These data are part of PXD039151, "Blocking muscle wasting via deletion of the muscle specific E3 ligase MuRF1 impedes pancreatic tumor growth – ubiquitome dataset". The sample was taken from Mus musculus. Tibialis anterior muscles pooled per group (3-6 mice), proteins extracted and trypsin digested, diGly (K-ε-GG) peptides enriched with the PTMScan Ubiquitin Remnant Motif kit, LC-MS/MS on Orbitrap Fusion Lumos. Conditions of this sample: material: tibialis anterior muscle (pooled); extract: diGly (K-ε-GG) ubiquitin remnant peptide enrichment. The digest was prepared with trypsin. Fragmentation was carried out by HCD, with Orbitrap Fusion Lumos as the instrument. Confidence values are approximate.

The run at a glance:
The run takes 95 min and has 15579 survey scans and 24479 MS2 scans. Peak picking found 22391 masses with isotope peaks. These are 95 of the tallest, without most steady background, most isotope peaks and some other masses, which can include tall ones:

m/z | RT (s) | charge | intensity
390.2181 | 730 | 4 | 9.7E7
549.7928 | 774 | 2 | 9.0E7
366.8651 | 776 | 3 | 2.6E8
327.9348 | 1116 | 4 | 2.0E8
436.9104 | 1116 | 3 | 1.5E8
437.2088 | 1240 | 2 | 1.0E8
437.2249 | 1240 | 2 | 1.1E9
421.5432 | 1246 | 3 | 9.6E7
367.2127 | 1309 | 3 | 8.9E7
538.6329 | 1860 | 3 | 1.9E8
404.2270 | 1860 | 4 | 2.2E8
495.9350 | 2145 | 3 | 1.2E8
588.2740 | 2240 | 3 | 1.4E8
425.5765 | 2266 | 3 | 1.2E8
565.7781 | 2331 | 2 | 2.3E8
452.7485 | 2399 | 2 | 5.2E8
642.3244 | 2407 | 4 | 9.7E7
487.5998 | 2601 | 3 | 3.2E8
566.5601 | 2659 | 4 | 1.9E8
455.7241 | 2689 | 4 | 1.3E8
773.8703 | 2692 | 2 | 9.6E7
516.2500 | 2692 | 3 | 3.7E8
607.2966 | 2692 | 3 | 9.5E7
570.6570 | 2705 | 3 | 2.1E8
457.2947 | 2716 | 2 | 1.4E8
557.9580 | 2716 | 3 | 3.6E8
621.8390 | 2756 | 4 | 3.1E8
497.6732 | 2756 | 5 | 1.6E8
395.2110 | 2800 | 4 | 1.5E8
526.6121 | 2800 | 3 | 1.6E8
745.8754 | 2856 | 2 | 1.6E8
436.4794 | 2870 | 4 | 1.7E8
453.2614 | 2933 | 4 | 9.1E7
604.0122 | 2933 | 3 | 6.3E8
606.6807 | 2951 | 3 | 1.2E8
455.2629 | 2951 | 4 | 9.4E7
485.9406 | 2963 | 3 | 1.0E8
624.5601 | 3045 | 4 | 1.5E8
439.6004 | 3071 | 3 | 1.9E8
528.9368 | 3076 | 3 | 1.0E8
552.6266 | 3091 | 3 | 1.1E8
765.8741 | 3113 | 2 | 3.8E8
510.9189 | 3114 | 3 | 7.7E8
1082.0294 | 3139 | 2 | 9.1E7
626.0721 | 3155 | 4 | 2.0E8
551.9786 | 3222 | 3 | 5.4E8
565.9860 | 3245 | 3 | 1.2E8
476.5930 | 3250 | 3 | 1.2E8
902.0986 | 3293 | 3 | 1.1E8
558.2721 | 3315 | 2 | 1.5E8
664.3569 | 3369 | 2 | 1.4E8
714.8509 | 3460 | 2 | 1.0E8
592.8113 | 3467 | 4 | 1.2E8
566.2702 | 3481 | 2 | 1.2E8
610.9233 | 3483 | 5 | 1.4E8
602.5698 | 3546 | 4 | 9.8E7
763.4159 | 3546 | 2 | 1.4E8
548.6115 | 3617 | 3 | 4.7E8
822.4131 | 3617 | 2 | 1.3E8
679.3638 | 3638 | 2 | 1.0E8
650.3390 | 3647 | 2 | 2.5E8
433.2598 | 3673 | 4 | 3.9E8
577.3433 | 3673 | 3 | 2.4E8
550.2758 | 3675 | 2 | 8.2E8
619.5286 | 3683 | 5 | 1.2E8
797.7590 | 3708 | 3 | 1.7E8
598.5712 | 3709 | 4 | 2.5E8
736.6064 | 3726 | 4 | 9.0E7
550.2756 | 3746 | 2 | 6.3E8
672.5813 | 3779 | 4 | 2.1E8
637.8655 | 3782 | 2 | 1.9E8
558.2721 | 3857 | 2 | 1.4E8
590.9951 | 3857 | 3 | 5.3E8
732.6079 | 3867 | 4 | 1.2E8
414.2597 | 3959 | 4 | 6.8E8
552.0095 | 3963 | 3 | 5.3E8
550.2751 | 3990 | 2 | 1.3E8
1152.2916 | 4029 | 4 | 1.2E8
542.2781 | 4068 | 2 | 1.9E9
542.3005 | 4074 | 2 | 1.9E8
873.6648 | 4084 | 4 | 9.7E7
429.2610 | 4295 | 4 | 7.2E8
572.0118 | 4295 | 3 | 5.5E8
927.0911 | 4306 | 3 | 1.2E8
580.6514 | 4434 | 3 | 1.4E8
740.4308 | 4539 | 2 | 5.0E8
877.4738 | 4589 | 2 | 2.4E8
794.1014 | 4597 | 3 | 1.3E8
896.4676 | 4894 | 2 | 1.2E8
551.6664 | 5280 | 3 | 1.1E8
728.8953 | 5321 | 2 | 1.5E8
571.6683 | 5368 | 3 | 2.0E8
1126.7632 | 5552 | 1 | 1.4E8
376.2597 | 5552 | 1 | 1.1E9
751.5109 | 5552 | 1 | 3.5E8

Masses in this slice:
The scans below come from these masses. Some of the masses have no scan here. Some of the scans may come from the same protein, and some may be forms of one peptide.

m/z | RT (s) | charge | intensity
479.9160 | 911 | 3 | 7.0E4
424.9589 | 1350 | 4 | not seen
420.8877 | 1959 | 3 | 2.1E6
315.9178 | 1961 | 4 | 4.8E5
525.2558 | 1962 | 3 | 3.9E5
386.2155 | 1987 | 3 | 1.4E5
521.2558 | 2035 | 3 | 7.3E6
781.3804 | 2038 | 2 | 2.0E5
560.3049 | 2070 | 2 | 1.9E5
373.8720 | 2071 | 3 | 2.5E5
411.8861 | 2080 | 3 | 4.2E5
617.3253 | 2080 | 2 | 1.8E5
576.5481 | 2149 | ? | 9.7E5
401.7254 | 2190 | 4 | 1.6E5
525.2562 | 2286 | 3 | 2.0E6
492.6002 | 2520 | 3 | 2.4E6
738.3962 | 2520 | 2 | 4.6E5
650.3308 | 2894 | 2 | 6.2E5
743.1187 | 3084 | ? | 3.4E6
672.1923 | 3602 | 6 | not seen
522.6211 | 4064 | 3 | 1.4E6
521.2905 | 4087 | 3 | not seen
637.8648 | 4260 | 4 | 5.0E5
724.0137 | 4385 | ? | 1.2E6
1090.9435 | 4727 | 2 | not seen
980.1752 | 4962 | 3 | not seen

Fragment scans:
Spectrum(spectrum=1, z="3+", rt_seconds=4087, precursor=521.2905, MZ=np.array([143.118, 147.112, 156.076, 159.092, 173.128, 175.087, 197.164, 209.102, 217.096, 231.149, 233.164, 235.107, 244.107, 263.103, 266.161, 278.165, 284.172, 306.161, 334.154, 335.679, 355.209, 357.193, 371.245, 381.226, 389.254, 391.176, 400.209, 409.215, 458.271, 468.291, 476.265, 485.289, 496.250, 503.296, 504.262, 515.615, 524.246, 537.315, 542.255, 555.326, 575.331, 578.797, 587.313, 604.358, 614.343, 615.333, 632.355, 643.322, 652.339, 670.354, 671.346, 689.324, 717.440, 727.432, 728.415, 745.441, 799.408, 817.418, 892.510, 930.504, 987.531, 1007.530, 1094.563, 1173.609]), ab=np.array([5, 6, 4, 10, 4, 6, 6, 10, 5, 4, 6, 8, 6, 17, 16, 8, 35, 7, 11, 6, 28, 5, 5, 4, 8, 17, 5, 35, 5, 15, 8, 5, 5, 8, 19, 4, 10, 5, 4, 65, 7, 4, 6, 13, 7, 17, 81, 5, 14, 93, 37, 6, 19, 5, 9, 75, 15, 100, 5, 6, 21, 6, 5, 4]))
Annotation:
y1+: 147.112
y2+: 284.172
y3+: 355.209
y4+: 468.291
y5+: 555.326
y5++: 278.165
y6+: 670.354
y6++: 335.679
y7+: 817.418
y7++: 409.215
y8+: 930.504
y9+: 987.531
y10+: 1173.609
y10++: 587.313
b3+: 389.254
b4+: 575.331
b5+: 632.355
b6+: 745.441
b7+: 892.510
b8+: 1007.530
b8++: 504.262
b9+: 1094.563
y2-H2O+: 266.161
y5-H2O+: 537.315
y6-H2O+: 652.339
y7-H2O+: 799.408
y7-H2O++: 400.209
y10-NH3++: 578.797
b3-H2O+: 371.245
b5-H2O+: 614.343
b5-NH3+: 615.333
b6-H2O+: 727.432
b6-NH3+: 728.415
a5+: 604.358
a6+: 717.440
precursor-NH3+++: 515.615
internal AH: 209.102
internal FD-CO: 235.107
internal WG: 244.107
internal FD: 263.103
internal FW-CO: 306.161
internal FW: 334.154
internal WGI: 357.193
internal FWG: 391.176
imm W: 159.092
Leading candidate: KLFWGIFDSLAHK - 99%

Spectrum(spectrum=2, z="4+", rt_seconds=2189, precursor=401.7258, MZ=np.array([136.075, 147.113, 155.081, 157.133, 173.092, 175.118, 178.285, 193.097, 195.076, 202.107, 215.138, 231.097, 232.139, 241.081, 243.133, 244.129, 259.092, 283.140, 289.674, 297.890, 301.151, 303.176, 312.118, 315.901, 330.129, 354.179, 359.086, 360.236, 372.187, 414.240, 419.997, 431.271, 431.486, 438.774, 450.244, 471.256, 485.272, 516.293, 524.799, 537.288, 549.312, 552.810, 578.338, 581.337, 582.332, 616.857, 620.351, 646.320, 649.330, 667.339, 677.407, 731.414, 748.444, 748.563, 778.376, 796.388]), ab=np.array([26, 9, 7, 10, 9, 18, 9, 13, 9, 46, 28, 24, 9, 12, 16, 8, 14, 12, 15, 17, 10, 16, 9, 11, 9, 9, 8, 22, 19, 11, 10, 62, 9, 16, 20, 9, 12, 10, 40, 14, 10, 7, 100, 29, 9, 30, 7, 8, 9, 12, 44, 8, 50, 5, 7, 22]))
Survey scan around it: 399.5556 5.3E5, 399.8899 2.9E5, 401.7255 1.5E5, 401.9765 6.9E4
Annotation:
y1+: 147.113
y3+: 360.236
y4+: 431.271
y5+: 578.338
y5++: 289.674
y6+: 677.407
y7+: 748.444
y8++: 438.774
y10++: 524.799
y11++: 581.337
y12++: 616.857
b2+: 243.133
y4-NH3+: 414.240
y7-NH3+: 731.414
a2+: 215.138
internal EE-CO: 231.097
internal EE-H2O: 241.081
internal DK: 244.129
internal EE: 259.092
internal GDK: 301.151
internal EEA-H2O: 312.118
internal EEA: 330.129
internal GDKA: 372.187
Leading candidate: IEEALGDKAVFAGRK - 99%

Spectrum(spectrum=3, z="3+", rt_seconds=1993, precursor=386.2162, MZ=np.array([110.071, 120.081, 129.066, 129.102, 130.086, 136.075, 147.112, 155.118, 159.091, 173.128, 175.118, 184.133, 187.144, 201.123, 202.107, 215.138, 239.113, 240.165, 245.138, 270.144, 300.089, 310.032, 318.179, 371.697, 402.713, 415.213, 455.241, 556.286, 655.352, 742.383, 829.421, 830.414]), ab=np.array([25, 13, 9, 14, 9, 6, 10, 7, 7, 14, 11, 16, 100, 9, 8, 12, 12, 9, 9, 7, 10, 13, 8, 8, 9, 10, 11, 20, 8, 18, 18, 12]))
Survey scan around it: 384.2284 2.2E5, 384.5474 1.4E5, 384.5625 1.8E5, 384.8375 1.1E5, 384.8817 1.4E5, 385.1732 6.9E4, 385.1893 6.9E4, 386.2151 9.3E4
Annotation:
y1+: 147.112
y3+: 318.179
y4+: 455.241
y5+: 556.286
y6+: 655.352
y7+: 742.383
y7++: 371.697
y8+: 829.421
y8++: 415.213
b2+: 215.138
y1-H2O+: 129.102
y1-NH3+: 130.086
a2+: 187.144
internal LS-CO: 173.128
internal LS: 201.123
internal TH: 239.113
imm H: 110.071
Leading candidate: TILSSVTHNGK - 99%

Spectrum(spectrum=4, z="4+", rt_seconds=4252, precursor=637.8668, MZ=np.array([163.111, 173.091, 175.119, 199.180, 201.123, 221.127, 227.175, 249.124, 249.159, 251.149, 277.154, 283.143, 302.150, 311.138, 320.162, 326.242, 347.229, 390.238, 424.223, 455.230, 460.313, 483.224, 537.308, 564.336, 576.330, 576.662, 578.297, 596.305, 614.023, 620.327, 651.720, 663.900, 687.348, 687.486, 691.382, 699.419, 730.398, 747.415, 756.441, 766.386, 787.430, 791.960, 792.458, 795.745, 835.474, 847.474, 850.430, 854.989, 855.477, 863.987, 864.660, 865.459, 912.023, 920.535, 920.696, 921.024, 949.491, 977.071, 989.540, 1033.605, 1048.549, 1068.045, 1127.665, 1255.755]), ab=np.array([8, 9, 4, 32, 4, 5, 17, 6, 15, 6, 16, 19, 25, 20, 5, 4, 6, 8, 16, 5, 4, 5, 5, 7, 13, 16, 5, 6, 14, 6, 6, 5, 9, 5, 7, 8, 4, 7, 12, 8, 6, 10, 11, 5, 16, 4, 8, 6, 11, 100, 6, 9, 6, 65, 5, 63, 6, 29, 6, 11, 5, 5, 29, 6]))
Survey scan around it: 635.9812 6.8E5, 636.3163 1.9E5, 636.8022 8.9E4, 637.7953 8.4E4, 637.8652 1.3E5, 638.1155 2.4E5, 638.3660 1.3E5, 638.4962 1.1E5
Annotation:
y3+: 347.229
y4+: 460.313
y6+: 687.486
y10+: 1127.665
y10++: 564.336
y11+: 1255.755
y12++: 663.900
y13++: 699.419
y14++: 756.441
y15++: 791.960
y16++: 835.474
y17++: 863.987
y17+++: 576.330
y18++: 920.535
y18+++: 614.023
y19++: 977.071
y19+++: 651.720
y20++: 1033.605
b2+: 173.091
b3+: 320.162
b4+: 483.224
b5+: 596.305
y17-H2O++: 854.989
y17-NH3++: 855.477
y18-NH3++: 912.023
b3-H2O+: 302.150
b5-H2O+: 578.297
b6-H2O+: 691.382
b17-NH3++: 865.459
a4+: 455.230
internal LL-CO: 199.180
internal IS: 201.123
internal TF-CO: 221.127
internal LL: 227.175
internal TF: 249.124
internal YL-CO: 249.159
internal YL: 277.154
internal FY-CO: 283.143
internal FY: 311.138
internal YLL: 390.238
internal FYL: 424.223
internal FYLL: 537.308
y17+++ isotope: 576.662
y15++ isotope: 792.458
Leading candidate: ATFYLLIGSANAAKPDLDKVISLK - 99%

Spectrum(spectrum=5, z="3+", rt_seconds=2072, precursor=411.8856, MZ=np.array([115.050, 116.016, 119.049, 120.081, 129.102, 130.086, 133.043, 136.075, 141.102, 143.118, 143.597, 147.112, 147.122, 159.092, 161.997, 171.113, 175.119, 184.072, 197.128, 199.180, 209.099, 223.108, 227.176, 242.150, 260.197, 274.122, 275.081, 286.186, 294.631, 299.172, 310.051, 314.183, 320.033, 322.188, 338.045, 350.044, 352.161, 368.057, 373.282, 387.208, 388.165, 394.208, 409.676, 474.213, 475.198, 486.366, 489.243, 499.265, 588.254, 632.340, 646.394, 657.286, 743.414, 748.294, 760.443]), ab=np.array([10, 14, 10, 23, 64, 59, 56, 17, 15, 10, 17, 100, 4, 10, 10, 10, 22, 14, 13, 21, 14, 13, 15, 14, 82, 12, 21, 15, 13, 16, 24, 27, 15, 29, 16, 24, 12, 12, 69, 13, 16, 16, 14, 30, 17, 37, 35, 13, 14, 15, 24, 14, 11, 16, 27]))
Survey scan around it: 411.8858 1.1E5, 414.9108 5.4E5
Annotation:
y1+: 147.112
y2+: 260.197
y3+: 373.282
y4+: 486.366
y5+: 646.394
y6+: 760.443
b2+: 314.183
b3+: 474.213
b4+: 588.254
b4++: 294.631
b5+: 748.294
y1-H2O+: 129.102
y1-NH3+: 130.086
y6-NH3+: 743.414
a2+: 286.186
internal LL-CO: 199.180
internal LL: 227.176
internal C(+57.02)L: 274.122
internal C(+57.02)N: 275.081
internal C(+57.02)LL: 387.208
internal NC(+57.02)L: 388.165
imm C(cam): 133.043
Leading candidate: K(+114.04)AC(+57.02)NC(+57.02)LLLK - 99%

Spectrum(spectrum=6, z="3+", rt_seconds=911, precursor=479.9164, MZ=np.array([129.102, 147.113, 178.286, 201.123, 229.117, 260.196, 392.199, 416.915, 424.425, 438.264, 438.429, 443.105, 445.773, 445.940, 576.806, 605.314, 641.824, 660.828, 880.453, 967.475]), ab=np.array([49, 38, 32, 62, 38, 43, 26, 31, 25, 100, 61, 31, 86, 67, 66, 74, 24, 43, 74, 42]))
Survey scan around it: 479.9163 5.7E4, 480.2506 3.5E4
Annotation:
y1+: 147.113
y2+: 260.196
y6++: 392.199
y7+: 880.453
y8+: 967.475
y9++: 605.314
b2+: 229.117
y1-H2O+: 129.102
y10-H2O++: 660.828
a2+: 201.123
Leading candidate: VEK(+114.04)SPHEQEIK - 99%

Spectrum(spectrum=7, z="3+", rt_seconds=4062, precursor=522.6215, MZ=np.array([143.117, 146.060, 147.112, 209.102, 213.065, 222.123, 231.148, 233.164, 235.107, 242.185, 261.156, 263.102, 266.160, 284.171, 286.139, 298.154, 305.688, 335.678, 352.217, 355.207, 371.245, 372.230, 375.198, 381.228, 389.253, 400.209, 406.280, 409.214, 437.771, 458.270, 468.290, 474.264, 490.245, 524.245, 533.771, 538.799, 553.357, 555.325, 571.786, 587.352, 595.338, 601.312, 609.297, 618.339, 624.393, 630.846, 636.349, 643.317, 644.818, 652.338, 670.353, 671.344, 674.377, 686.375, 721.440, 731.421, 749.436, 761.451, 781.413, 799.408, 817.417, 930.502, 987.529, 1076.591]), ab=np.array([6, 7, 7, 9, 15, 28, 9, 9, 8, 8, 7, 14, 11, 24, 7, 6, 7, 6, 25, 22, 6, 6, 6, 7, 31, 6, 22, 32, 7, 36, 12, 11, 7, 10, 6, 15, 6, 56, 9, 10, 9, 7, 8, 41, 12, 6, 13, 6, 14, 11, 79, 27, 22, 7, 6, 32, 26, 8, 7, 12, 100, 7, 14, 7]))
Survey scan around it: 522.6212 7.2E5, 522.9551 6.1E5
Against scan 1, the neutral mass is about 3.99 Da heavier. Shared peaks include that scan's y4+, y5+, y6+, y6++, y7+, y7++, y8+ and y9+. Shifted by that mass: scan 1's b5+ to 636.349, b6+ to 749.436.
Annotation:
y1+: 147.112
y2+: 284.171
y3+: 355.207
y4+: 468.290
y5+: 555.325
y6+: 670.353
y6++: 335.678
y7+: 817.417
y7++: 409.214
y8+: 930.502
y9+: 987.529
b2+: 242.185
b3+: 389.253
b5+: 636.349
b6+: 749.436
y2-H2O+: 266.160
y6-H2O+: 652.338
y7-H2O+: 799.408
y7-H2O++: 400.209
b3-H2O+: 371.245
b3-NH3+: 372.230
b5-H2O+: 618.339
b6-H2O+: 731.421
a6+: 721.440
internal AH: 209.102
internal LF-CO: 233.164
internal FD-CO: 235.107
internal LF: 261.156
internal FD: 263.102
Leading candidate: KLFW(+3.99)GIFDSLAHK - 90%

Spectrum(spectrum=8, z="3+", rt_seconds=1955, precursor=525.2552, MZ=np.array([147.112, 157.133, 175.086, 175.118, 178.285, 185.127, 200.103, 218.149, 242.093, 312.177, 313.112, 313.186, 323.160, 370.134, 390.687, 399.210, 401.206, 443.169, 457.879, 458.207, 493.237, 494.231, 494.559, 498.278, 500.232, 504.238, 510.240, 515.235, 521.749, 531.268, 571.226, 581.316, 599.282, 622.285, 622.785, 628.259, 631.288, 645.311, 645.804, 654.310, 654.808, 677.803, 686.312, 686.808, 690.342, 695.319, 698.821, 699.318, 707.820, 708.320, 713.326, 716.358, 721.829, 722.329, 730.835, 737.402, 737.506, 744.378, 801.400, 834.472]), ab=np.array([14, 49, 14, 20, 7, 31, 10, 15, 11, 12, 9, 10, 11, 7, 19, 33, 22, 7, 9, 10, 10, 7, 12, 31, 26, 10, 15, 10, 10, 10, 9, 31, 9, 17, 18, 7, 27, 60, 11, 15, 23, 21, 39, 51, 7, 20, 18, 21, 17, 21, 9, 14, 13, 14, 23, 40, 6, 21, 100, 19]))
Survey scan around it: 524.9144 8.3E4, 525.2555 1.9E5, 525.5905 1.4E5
Annotation:
y1+: 175.118
y2+: 312.177
y3+: 399.210
y4+: 498.278
y5+: 645.311
y5++: 323.160
y6+: 744.378
y7+: 801.400
y7++: 401.206
y11++: 631.288
y12++: 695.319
y13++: 730.835
b2+: 185.127
b3+: 313.186
y5-CH4SO+: 581.316
y7-CH4SO+: 737.402
y8-H2O++: 493.237
y9-H2O++: 521.749
y11-H2O++: 622.285
y12-H2O++: 686.312
y12-NH3++: 686.808
y13-H2O++: 721.829
y13-NH3++: 722.329
a2+: 157.133
internal AQ: 200.103
y11-H2O++ isotope: 622.785
Leading candidate: LAQSNGW(+15.99)GVM(+15.99)VSHR - 70%

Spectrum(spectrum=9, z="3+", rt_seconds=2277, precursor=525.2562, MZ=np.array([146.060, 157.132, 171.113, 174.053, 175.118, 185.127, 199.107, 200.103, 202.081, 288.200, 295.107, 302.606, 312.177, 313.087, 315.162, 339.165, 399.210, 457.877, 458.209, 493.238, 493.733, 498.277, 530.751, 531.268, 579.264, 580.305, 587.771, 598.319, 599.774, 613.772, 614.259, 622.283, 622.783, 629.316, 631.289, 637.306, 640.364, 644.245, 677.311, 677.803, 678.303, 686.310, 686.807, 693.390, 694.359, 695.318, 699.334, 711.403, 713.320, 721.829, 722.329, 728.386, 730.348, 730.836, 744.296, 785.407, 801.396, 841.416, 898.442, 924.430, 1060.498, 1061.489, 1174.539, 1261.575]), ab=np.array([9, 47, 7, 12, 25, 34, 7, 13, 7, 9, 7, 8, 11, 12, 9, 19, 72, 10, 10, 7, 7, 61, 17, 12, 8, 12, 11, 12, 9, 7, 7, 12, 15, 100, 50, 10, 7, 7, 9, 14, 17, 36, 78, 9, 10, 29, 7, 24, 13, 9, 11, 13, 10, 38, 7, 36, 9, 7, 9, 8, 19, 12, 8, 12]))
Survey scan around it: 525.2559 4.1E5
Annotation:
y1+: 175.118
y2+: 312.177
y3+: 399.210
y4+: 498.277
y5+: 629.316
y5++: 315.162
y6+: 728.386
y7+: 785.407
y9+: 1060.498
y9++: 530.751
y10+: 1174.539
y10++: 587.771
y11+: 1261.575
y11++: 631.289
y12++: 695.318
y13++: 730.836
b2+: 185.127
y8-H2O++: 493.238
y8-NH3++: 493.733
y10-NH3++: 579.264
y11-H2O++: 622.283
y12-H2O++: 686.310
y12-NH3++: 686.807
y13-H2O++: 721.829
y13-NH3++: 722.329
a2+: 157.132
internal AQ: 200.103
internal SN: 202.081
y11-H2O++ isotope: 622.783
Leading candidate: LAQSNGW(+31.99)GVMVSHR - 90%

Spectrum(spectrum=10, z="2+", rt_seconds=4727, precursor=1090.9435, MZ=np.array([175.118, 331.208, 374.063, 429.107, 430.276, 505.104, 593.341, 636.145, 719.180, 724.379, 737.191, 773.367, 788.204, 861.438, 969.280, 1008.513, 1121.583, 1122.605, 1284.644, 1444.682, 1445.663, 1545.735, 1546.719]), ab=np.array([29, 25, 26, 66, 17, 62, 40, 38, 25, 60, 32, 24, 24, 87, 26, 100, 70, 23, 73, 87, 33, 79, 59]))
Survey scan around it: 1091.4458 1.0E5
Annotation:
y1+: 175.118
y3+: 331.208
y4+: 430.276
y5+: 593.341
y6+: 724.379
y7+: 861.438
y8+: 1008.513
y9+: 1121.583
y10+: 1284.644
y11+: 1444.682
y12+: 1545.735
y12++: 773.367
b3+: 374.063
b4+: 505.104
b5+: 636.145
b6+: 737.191
b6-H2O+: 719.180
Leading candidate: C(+39.99)DDMMTC(+57.02)YLFHMYVGVR - 70%

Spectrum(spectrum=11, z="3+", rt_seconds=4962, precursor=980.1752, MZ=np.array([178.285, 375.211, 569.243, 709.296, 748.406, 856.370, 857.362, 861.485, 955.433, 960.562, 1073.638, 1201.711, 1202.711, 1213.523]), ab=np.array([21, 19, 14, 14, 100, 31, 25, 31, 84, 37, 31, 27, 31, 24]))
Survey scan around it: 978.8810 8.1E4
Annotation:
y6+: 748.406
y7+: 861.485
y8+: 960.562
y9+: 1073.638
y10+: 1201.711
b6+: 709.296
b7+: 856.370
b8+: 955.433
y10+ isotope: 1202.711
Leading candidate: C(+39.99)LSHLDFVPC(+57.02)PVDTIQIVLPPHLER - 35%

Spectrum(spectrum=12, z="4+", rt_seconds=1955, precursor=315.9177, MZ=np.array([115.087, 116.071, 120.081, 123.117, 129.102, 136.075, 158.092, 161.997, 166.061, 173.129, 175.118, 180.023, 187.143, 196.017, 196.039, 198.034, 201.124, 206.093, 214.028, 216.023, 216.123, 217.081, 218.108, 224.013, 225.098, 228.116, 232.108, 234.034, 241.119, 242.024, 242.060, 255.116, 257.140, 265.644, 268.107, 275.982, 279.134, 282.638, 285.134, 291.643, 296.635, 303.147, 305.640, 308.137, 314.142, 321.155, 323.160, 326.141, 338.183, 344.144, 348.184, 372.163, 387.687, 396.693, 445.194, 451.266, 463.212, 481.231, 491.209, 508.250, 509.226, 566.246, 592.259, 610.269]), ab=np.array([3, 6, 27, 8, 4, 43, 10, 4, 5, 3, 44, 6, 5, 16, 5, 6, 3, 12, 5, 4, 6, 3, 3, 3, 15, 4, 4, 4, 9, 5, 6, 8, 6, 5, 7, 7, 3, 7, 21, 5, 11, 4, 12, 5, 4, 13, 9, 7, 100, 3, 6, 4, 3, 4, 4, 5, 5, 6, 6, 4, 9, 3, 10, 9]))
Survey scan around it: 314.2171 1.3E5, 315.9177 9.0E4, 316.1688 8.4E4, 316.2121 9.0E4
Annotation:
y1+: 175.118
y2+: 338.183
y3+: 451.266
b2+: 285.134
b3+: 372.163
b4+: 509.226
b4++: 255.116
b5+: 610.269
b5++: 305.640
y1-NH3+: 158.092
y2-NH3+: 321.155
b4-H2O+: 491.209
b5-H2O+: 592.259
b5-H2O++: 296.635
b7-H2O++: 396.693
a2+: 257.140
a4+: 481.231
internal LS-CO: 173.129
internal LS: 201.124
internal HS: 225.098
imm F: 120.081
imm Y: 136.075
Leading candidate: FHSHTLSLYR - 99%

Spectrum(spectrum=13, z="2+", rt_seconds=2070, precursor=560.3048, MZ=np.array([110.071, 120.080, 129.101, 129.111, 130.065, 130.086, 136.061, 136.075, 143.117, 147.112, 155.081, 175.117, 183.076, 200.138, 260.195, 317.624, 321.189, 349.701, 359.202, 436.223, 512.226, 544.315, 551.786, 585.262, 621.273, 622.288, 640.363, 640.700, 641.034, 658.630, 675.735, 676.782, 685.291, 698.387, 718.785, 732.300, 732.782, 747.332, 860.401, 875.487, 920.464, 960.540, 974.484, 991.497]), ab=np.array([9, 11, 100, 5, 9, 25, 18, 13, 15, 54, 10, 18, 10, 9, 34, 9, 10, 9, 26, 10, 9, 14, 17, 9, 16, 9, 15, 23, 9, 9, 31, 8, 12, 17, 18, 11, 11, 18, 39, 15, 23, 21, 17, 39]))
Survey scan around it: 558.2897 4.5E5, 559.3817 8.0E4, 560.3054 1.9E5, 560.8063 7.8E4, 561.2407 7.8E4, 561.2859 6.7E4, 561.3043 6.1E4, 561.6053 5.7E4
Against scan 5, the neutral mass is about 114.04 Da lighter. The peaks in common include scan 5's y1+ and y2+. Moved by the same mass: scan 5's b2+ to 200.138.
Annotation:
y1+: 147.112
y2+: 260.195
y7+: 920.464
y8+: 991.497
b2+: 200.138
b5++: 317.624
b7+: 860.401
y1-H2O+: 129.101
y1-NH3+: 130.086
precursor-NH3++: 551.786
Leading candidate: KAC(+57.02)NC(+57.02)LLLK - 99%

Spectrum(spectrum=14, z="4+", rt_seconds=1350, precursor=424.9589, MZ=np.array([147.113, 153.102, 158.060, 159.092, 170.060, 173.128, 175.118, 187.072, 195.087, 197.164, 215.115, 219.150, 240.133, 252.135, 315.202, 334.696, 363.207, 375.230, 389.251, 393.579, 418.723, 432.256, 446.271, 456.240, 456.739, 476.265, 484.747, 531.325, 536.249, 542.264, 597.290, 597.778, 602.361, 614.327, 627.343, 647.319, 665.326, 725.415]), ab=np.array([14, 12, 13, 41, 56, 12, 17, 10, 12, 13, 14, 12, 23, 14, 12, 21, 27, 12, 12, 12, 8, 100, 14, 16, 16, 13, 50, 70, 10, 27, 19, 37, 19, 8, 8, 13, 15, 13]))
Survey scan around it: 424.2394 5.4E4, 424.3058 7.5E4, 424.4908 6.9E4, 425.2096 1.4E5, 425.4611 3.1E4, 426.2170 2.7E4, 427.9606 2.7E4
Annotation:
y1+: 175.118
y3+: 375.230
y4+: 432.256
y5+: 531.325
y6++: 334.696
y7+: 725.415
y7++: 363.207
y9++: 456.240
y10++: 484.747
y11++: 542.264
y8-H2O++: 418.723
y12-NH3++: 597.778
internal GE: 187.072
internal GH: 195.087
imm W: 159.092
y9++ isotope: 456.739
Leading candidate: WGK(+114.04)QDGGEGHVGTVR - 99%

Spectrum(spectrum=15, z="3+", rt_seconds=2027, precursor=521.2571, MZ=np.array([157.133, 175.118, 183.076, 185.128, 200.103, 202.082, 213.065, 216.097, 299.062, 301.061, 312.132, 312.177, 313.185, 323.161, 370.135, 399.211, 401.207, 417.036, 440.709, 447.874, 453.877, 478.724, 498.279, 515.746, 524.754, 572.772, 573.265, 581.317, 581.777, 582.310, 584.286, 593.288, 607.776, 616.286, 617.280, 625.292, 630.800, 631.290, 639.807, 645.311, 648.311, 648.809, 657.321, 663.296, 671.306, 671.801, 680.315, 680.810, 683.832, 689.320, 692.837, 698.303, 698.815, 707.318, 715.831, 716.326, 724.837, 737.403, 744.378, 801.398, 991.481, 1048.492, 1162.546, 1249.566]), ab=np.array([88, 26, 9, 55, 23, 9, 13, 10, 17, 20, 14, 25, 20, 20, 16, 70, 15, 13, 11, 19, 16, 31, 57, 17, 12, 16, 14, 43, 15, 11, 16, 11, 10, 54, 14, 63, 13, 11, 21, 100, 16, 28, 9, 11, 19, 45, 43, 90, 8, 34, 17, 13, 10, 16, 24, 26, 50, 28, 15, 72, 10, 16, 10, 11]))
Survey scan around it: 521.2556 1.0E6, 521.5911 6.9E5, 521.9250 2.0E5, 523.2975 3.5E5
Compared with scan 9, this peptide measures about 12.00 Da lighter. The peaks in common include scan 9's b2+, y1+, y2+, y3+ and y4+. Shifted by that mass, divided by the ion's charge: scan 9's y9+ to 1048.492, y9++ to 524.754, y10+ to 1162.546, y10++ to 581.777, y11+ to 1249.566.
Annotation:
y1+: 175.118
y2+: 312.177
y3+: 399.211
y4+: 498.279
y5+: 645.311
y5++: 323.161
y6+: 744.378
y7+: 801.398
y7++: 401.207
y8+: 991.481
y9+: 1048.492
y9++: 524.754
y10+: 1162.546
y10++: 581.777
y11+: 1249.566
y11++: 625.292
y12++: 689.320
y13++: 724.837
b2+: 185.128
b3+: 313.185
y5-CH4SO+: 581.317
y7-CH4SO+: 737.403
y9-H2O++: 515.746
y10-H2O++: 572.772
y10-NH3++: 573.265
y11-CH4SO++: 593.288
y11-H2O++: 616.286
y12-CH4SO++: 657.321
y12-H2O++: 680.315
y12-NH3++: 680.810
y13-CH4SO++: 692.837
y13-H2O++: 715.831
y13-NH3++: 716.326
a2+: 157.133
internal AQ: 200.103
internal SN: 202.082
internal QS: 216.097
Leading candidate: LAQSNGW(+3.99)GVM(+15.99)VSHR - 90%

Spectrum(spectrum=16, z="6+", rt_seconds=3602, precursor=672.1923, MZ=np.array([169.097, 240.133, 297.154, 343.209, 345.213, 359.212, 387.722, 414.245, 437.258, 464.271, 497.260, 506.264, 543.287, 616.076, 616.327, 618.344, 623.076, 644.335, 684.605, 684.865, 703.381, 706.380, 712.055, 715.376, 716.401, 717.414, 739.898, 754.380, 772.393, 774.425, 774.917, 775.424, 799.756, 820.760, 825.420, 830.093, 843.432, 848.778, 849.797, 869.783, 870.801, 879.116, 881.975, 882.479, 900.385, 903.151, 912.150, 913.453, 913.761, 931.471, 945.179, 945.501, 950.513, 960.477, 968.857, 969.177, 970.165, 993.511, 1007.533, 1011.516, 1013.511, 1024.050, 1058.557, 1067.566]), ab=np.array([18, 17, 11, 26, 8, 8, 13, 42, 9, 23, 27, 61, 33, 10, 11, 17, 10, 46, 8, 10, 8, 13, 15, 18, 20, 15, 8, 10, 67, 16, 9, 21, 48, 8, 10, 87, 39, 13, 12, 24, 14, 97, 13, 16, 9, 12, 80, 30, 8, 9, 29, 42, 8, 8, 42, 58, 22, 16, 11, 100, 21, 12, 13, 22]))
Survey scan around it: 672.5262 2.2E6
Annotation:
y3+: 343.209
y4+: 414.245
y5+: 543.287
y6+: 644.335
y7+: 715.376
y8+: 772.393
y9+: 843.432
y11+: 1011.516
y11++: 506.264
b4+: 464.271
b6+: 618.344
b7+: 717.414
b7++: 359.212
b8+: 774.425
b8++: 387.722
b9++: 437.258
b14++: 716.401
b18++: 950.513
b19++: 1024.050
b20++: 1067.566
b20+++: 712.055
b23+++: 830.093
b24+++: 879.116
b25+++: 912.150
b26+++: 945.179
b27+++: 968.857
y8-H2O+: 754.380
y9-H2O+: 825.420
y11-H2O+: 993.511
y11-H2O++: 497.260
b11-NH3+: 1058.557
internal PA: 169.097
internal PAA: 240.133
internal PAAG: 297.154
Leading candidate: RHGLPGVGVTTSLRPPHHFSPPC(+57.02)FVVALPAAGATEAPAR - 99%

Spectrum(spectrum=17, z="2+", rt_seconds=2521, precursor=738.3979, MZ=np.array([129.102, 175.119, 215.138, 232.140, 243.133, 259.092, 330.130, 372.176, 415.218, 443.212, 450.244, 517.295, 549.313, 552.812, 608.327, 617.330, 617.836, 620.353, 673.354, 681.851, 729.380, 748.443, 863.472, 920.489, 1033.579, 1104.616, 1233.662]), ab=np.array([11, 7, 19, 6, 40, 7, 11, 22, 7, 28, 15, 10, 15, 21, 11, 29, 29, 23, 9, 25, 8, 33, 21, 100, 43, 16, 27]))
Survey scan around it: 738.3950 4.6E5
Compared with scan 2, this peptide measures about 128.09 Da lighter. The peaks in common include that scan's b2+. Shifted by that mass, divided by the ion's charge: scan 2's y3+ to 232.140 (y2+ here), y5+ to 450.244 (y4+ here), y6+ to 549.313 (y5+ here), y7+ to 620.353 (y6+ here), y11++ to 517.295 (y10++ here).
Annotation:
y1+: 175.119
y2+: 232.140
y4+: 450.244
y5+: 549.313
y6+: 620.353
y7+: 748.443
y8+: 863.472
y9+: 920.489
y10+: 1033.579
y10++: 517.295
y11+: 1104.616
y11++: 552.812
y12+: 1233.662
y12++: 617.330
y13++: 681.851
b2+: 243.133
b3+: 372.176
b4+: 443.212
y12-H2O++: 608.327
a2+: 215.138
a4+: 415.218
precursor-H2O++: 729.380
internal EE: 259.092
internal EEA: 330.130
y12++ isotope: 617.836
Leading candidate: IEEALGDKAVFAGR - 99%

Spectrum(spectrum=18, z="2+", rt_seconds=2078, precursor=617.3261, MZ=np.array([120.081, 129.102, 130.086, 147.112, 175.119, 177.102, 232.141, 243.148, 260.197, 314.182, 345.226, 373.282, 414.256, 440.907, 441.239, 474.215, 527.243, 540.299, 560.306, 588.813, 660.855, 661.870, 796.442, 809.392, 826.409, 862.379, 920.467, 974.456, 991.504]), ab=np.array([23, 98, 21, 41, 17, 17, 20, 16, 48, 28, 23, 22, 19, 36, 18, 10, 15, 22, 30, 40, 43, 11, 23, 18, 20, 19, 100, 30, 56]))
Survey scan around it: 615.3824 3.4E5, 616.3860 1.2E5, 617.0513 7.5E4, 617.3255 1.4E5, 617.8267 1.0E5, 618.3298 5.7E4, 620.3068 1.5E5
Same neutral mass as scan 5, at another charge and at about the same time. Recurring here: scan 5's b2+, b3+, y1+, y2+ and y3+.
Annotation:
y1+: 147.112
y2+: 260.197
y3+: 373.282
y7+: 920.467
y8+: 991.504
b2+: 314.182
b3+: 474.215
b7+: 974.456
y1-H2O+: 129.102
y1-NH3+: 130.086
Leading candidate: K(+114.04)AC(+57.02)NC(+57.02)LLLK - 99%

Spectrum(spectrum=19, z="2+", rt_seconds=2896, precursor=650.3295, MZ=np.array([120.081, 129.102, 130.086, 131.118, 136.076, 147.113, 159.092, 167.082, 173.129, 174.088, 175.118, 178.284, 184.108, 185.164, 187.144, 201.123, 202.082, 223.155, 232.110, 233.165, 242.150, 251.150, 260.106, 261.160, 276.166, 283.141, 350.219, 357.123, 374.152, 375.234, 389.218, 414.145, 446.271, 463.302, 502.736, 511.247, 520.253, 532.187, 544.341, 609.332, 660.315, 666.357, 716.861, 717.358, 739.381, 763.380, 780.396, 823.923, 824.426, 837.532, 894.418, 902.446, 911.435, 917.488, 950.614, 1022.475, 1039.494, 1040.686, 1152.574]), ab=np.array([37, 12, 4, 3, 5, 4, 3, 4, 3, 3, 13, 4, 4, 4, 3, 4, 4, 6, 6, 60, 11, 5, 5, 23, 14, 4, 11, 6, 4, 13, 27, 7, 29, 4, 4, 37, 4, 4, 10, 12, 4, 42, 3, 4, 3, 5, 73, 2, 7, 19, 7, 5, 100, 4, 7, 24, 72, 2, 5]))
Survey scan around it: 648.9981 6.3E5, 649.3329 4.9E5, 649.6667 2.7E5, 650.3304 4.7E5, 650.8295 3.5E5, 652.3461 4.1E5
Annotation:
y1+: 175.118
y2+: 276.166
y3+: 375.234
y4+: 446.271
y5+: 609.332
y6+: 666.357
y7+: 780.396
y8+: 911.435
y9+: 1039.494
y10+: 1152.574
b2+: 261.160
b3+: 389.218
b4+: 520.253
y7-NH3+: 763.380
y8-NH3+: 894.418
y9-NH3+: 1022.475
y9-H2O++: 511.247
a2+: 233.165
internal VT-CO: 173.129
internal VT: 201.123
internal QM-CO: 232.110
internal LQ: 242.150
internal QM: 260.106
imm F: 120.081
imm Y: 136.076
Leading candidate: FLQMNGYAVTR - 99%

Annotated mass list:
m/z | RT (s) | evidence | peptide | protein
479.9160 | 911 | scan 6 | VEK(+114.04)SPHEQEIK | Ryr1
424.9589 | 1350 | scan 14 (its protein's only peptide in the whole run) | WGK(+114.04)QDGGEGHVGTVR | Mib1 (rests on one peptide)
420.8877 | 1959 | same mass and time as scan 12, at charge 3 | FHSHTLSLYR | Ryr1
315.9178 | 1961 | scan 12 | FHSHTLSLYR | Ryr1
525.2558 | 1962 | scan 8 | LAQSNGW(+15.99)GVM(+15.99)VSHR (uncertain) | Eno3 (or a close relative), if the peptide is right
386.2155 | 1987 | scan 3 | TILSSVTHNGK | Ryr1 (or a close relative)
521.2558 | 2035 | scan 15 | LAQSNGW(+3.99)GVM(+15.99)VSHR | Eno3 (or a close relative)
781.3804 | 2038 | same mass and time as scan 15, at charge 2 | LAQSNGW(+3.99)GVM(+15.99)VSHR | Eno3 (or a close relative)
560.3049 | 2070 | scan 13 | KAC(+57.02)NC(+57.02)LLLK | Eno3 (or a close relative)
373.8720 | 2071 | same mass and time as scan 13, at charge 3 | KAC(+57.02)NC(+57.02)LLLK | Eno3 (or a close relative)
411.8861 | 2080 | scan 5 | K(+114.04)AC(+57.02)NC(+57.02)LLLK | Eno3 (or a close relative)
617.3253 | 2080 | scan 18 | K(+114.04)AC(+57.02)NC(+57.02)LLLK | Eno3 (or a close relative)
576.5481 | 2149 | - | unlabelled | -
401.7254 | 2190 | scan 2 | IEEALGDKAVFAGRK | Eno3
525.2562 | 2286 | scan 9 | LAQSNGW(+31.99)GVMVSHR | Eno3 (or a close relative)
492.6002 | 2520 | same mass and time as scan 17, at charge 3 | IEEALGDKAVFAGR | Eno3
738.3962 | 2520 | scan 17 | IEEALGDKAVFAGR | Eno3
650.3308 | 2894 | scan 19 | FLQMNGYAVTR | Ryr1
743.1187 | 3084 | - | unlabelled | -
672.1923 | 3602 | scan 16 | RHGLPGVGVTTSLRPPHHFSPPC(+57.02)FVVALPAAGATEAPAR | Ryr1
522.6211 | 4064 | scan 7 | KLFW(+3.99)GIFDSLAHK | Ryr1
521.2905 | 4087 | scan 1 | KLFWGIFDSLAHK | Ryr1
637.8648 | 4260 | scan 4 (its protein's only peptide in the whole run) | ATFYLLIGSANAAKPDLDKVISLK | Tomm70 (rests on one peptide)
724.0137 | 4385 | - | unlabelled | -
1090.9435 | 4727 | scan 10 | C(+39.99)DDMMTC(+57.02)YLFHMYVGVR (uncertain) | Ryr1 (or a close relative), if the peptide is right
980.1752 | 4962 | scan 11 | C(+39.99)LSHLDFVPC(+57.02)PVDTIQIVLPPHLER (only a guess) | Ryr1, if the peptide is right

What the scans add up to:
- Scans 1, 3, 6, 7, 12, 16 and 19: 6 peptides of Ryanodine receptor 1 (Ryr1, E9PZQ0). These scans cover residues 1663-1672, 1761-1799, 2678-2690, 2930-2940, 2987-2997 and 4823-4833 of its 5035 residues. 1 of the peptides could also come from a close relative. Scans 10 and 11 may belong here too.
- Scans 2, 5, 9, 13, 15, 17 and 18: 4 peptides of Beta-enolase (Eno3, P21550). These scans cover residues 335-343, 359-372 and 413-427 of its 434 residues. 2 of the peptides could also come from a close relative. Scan 8 may belong here too.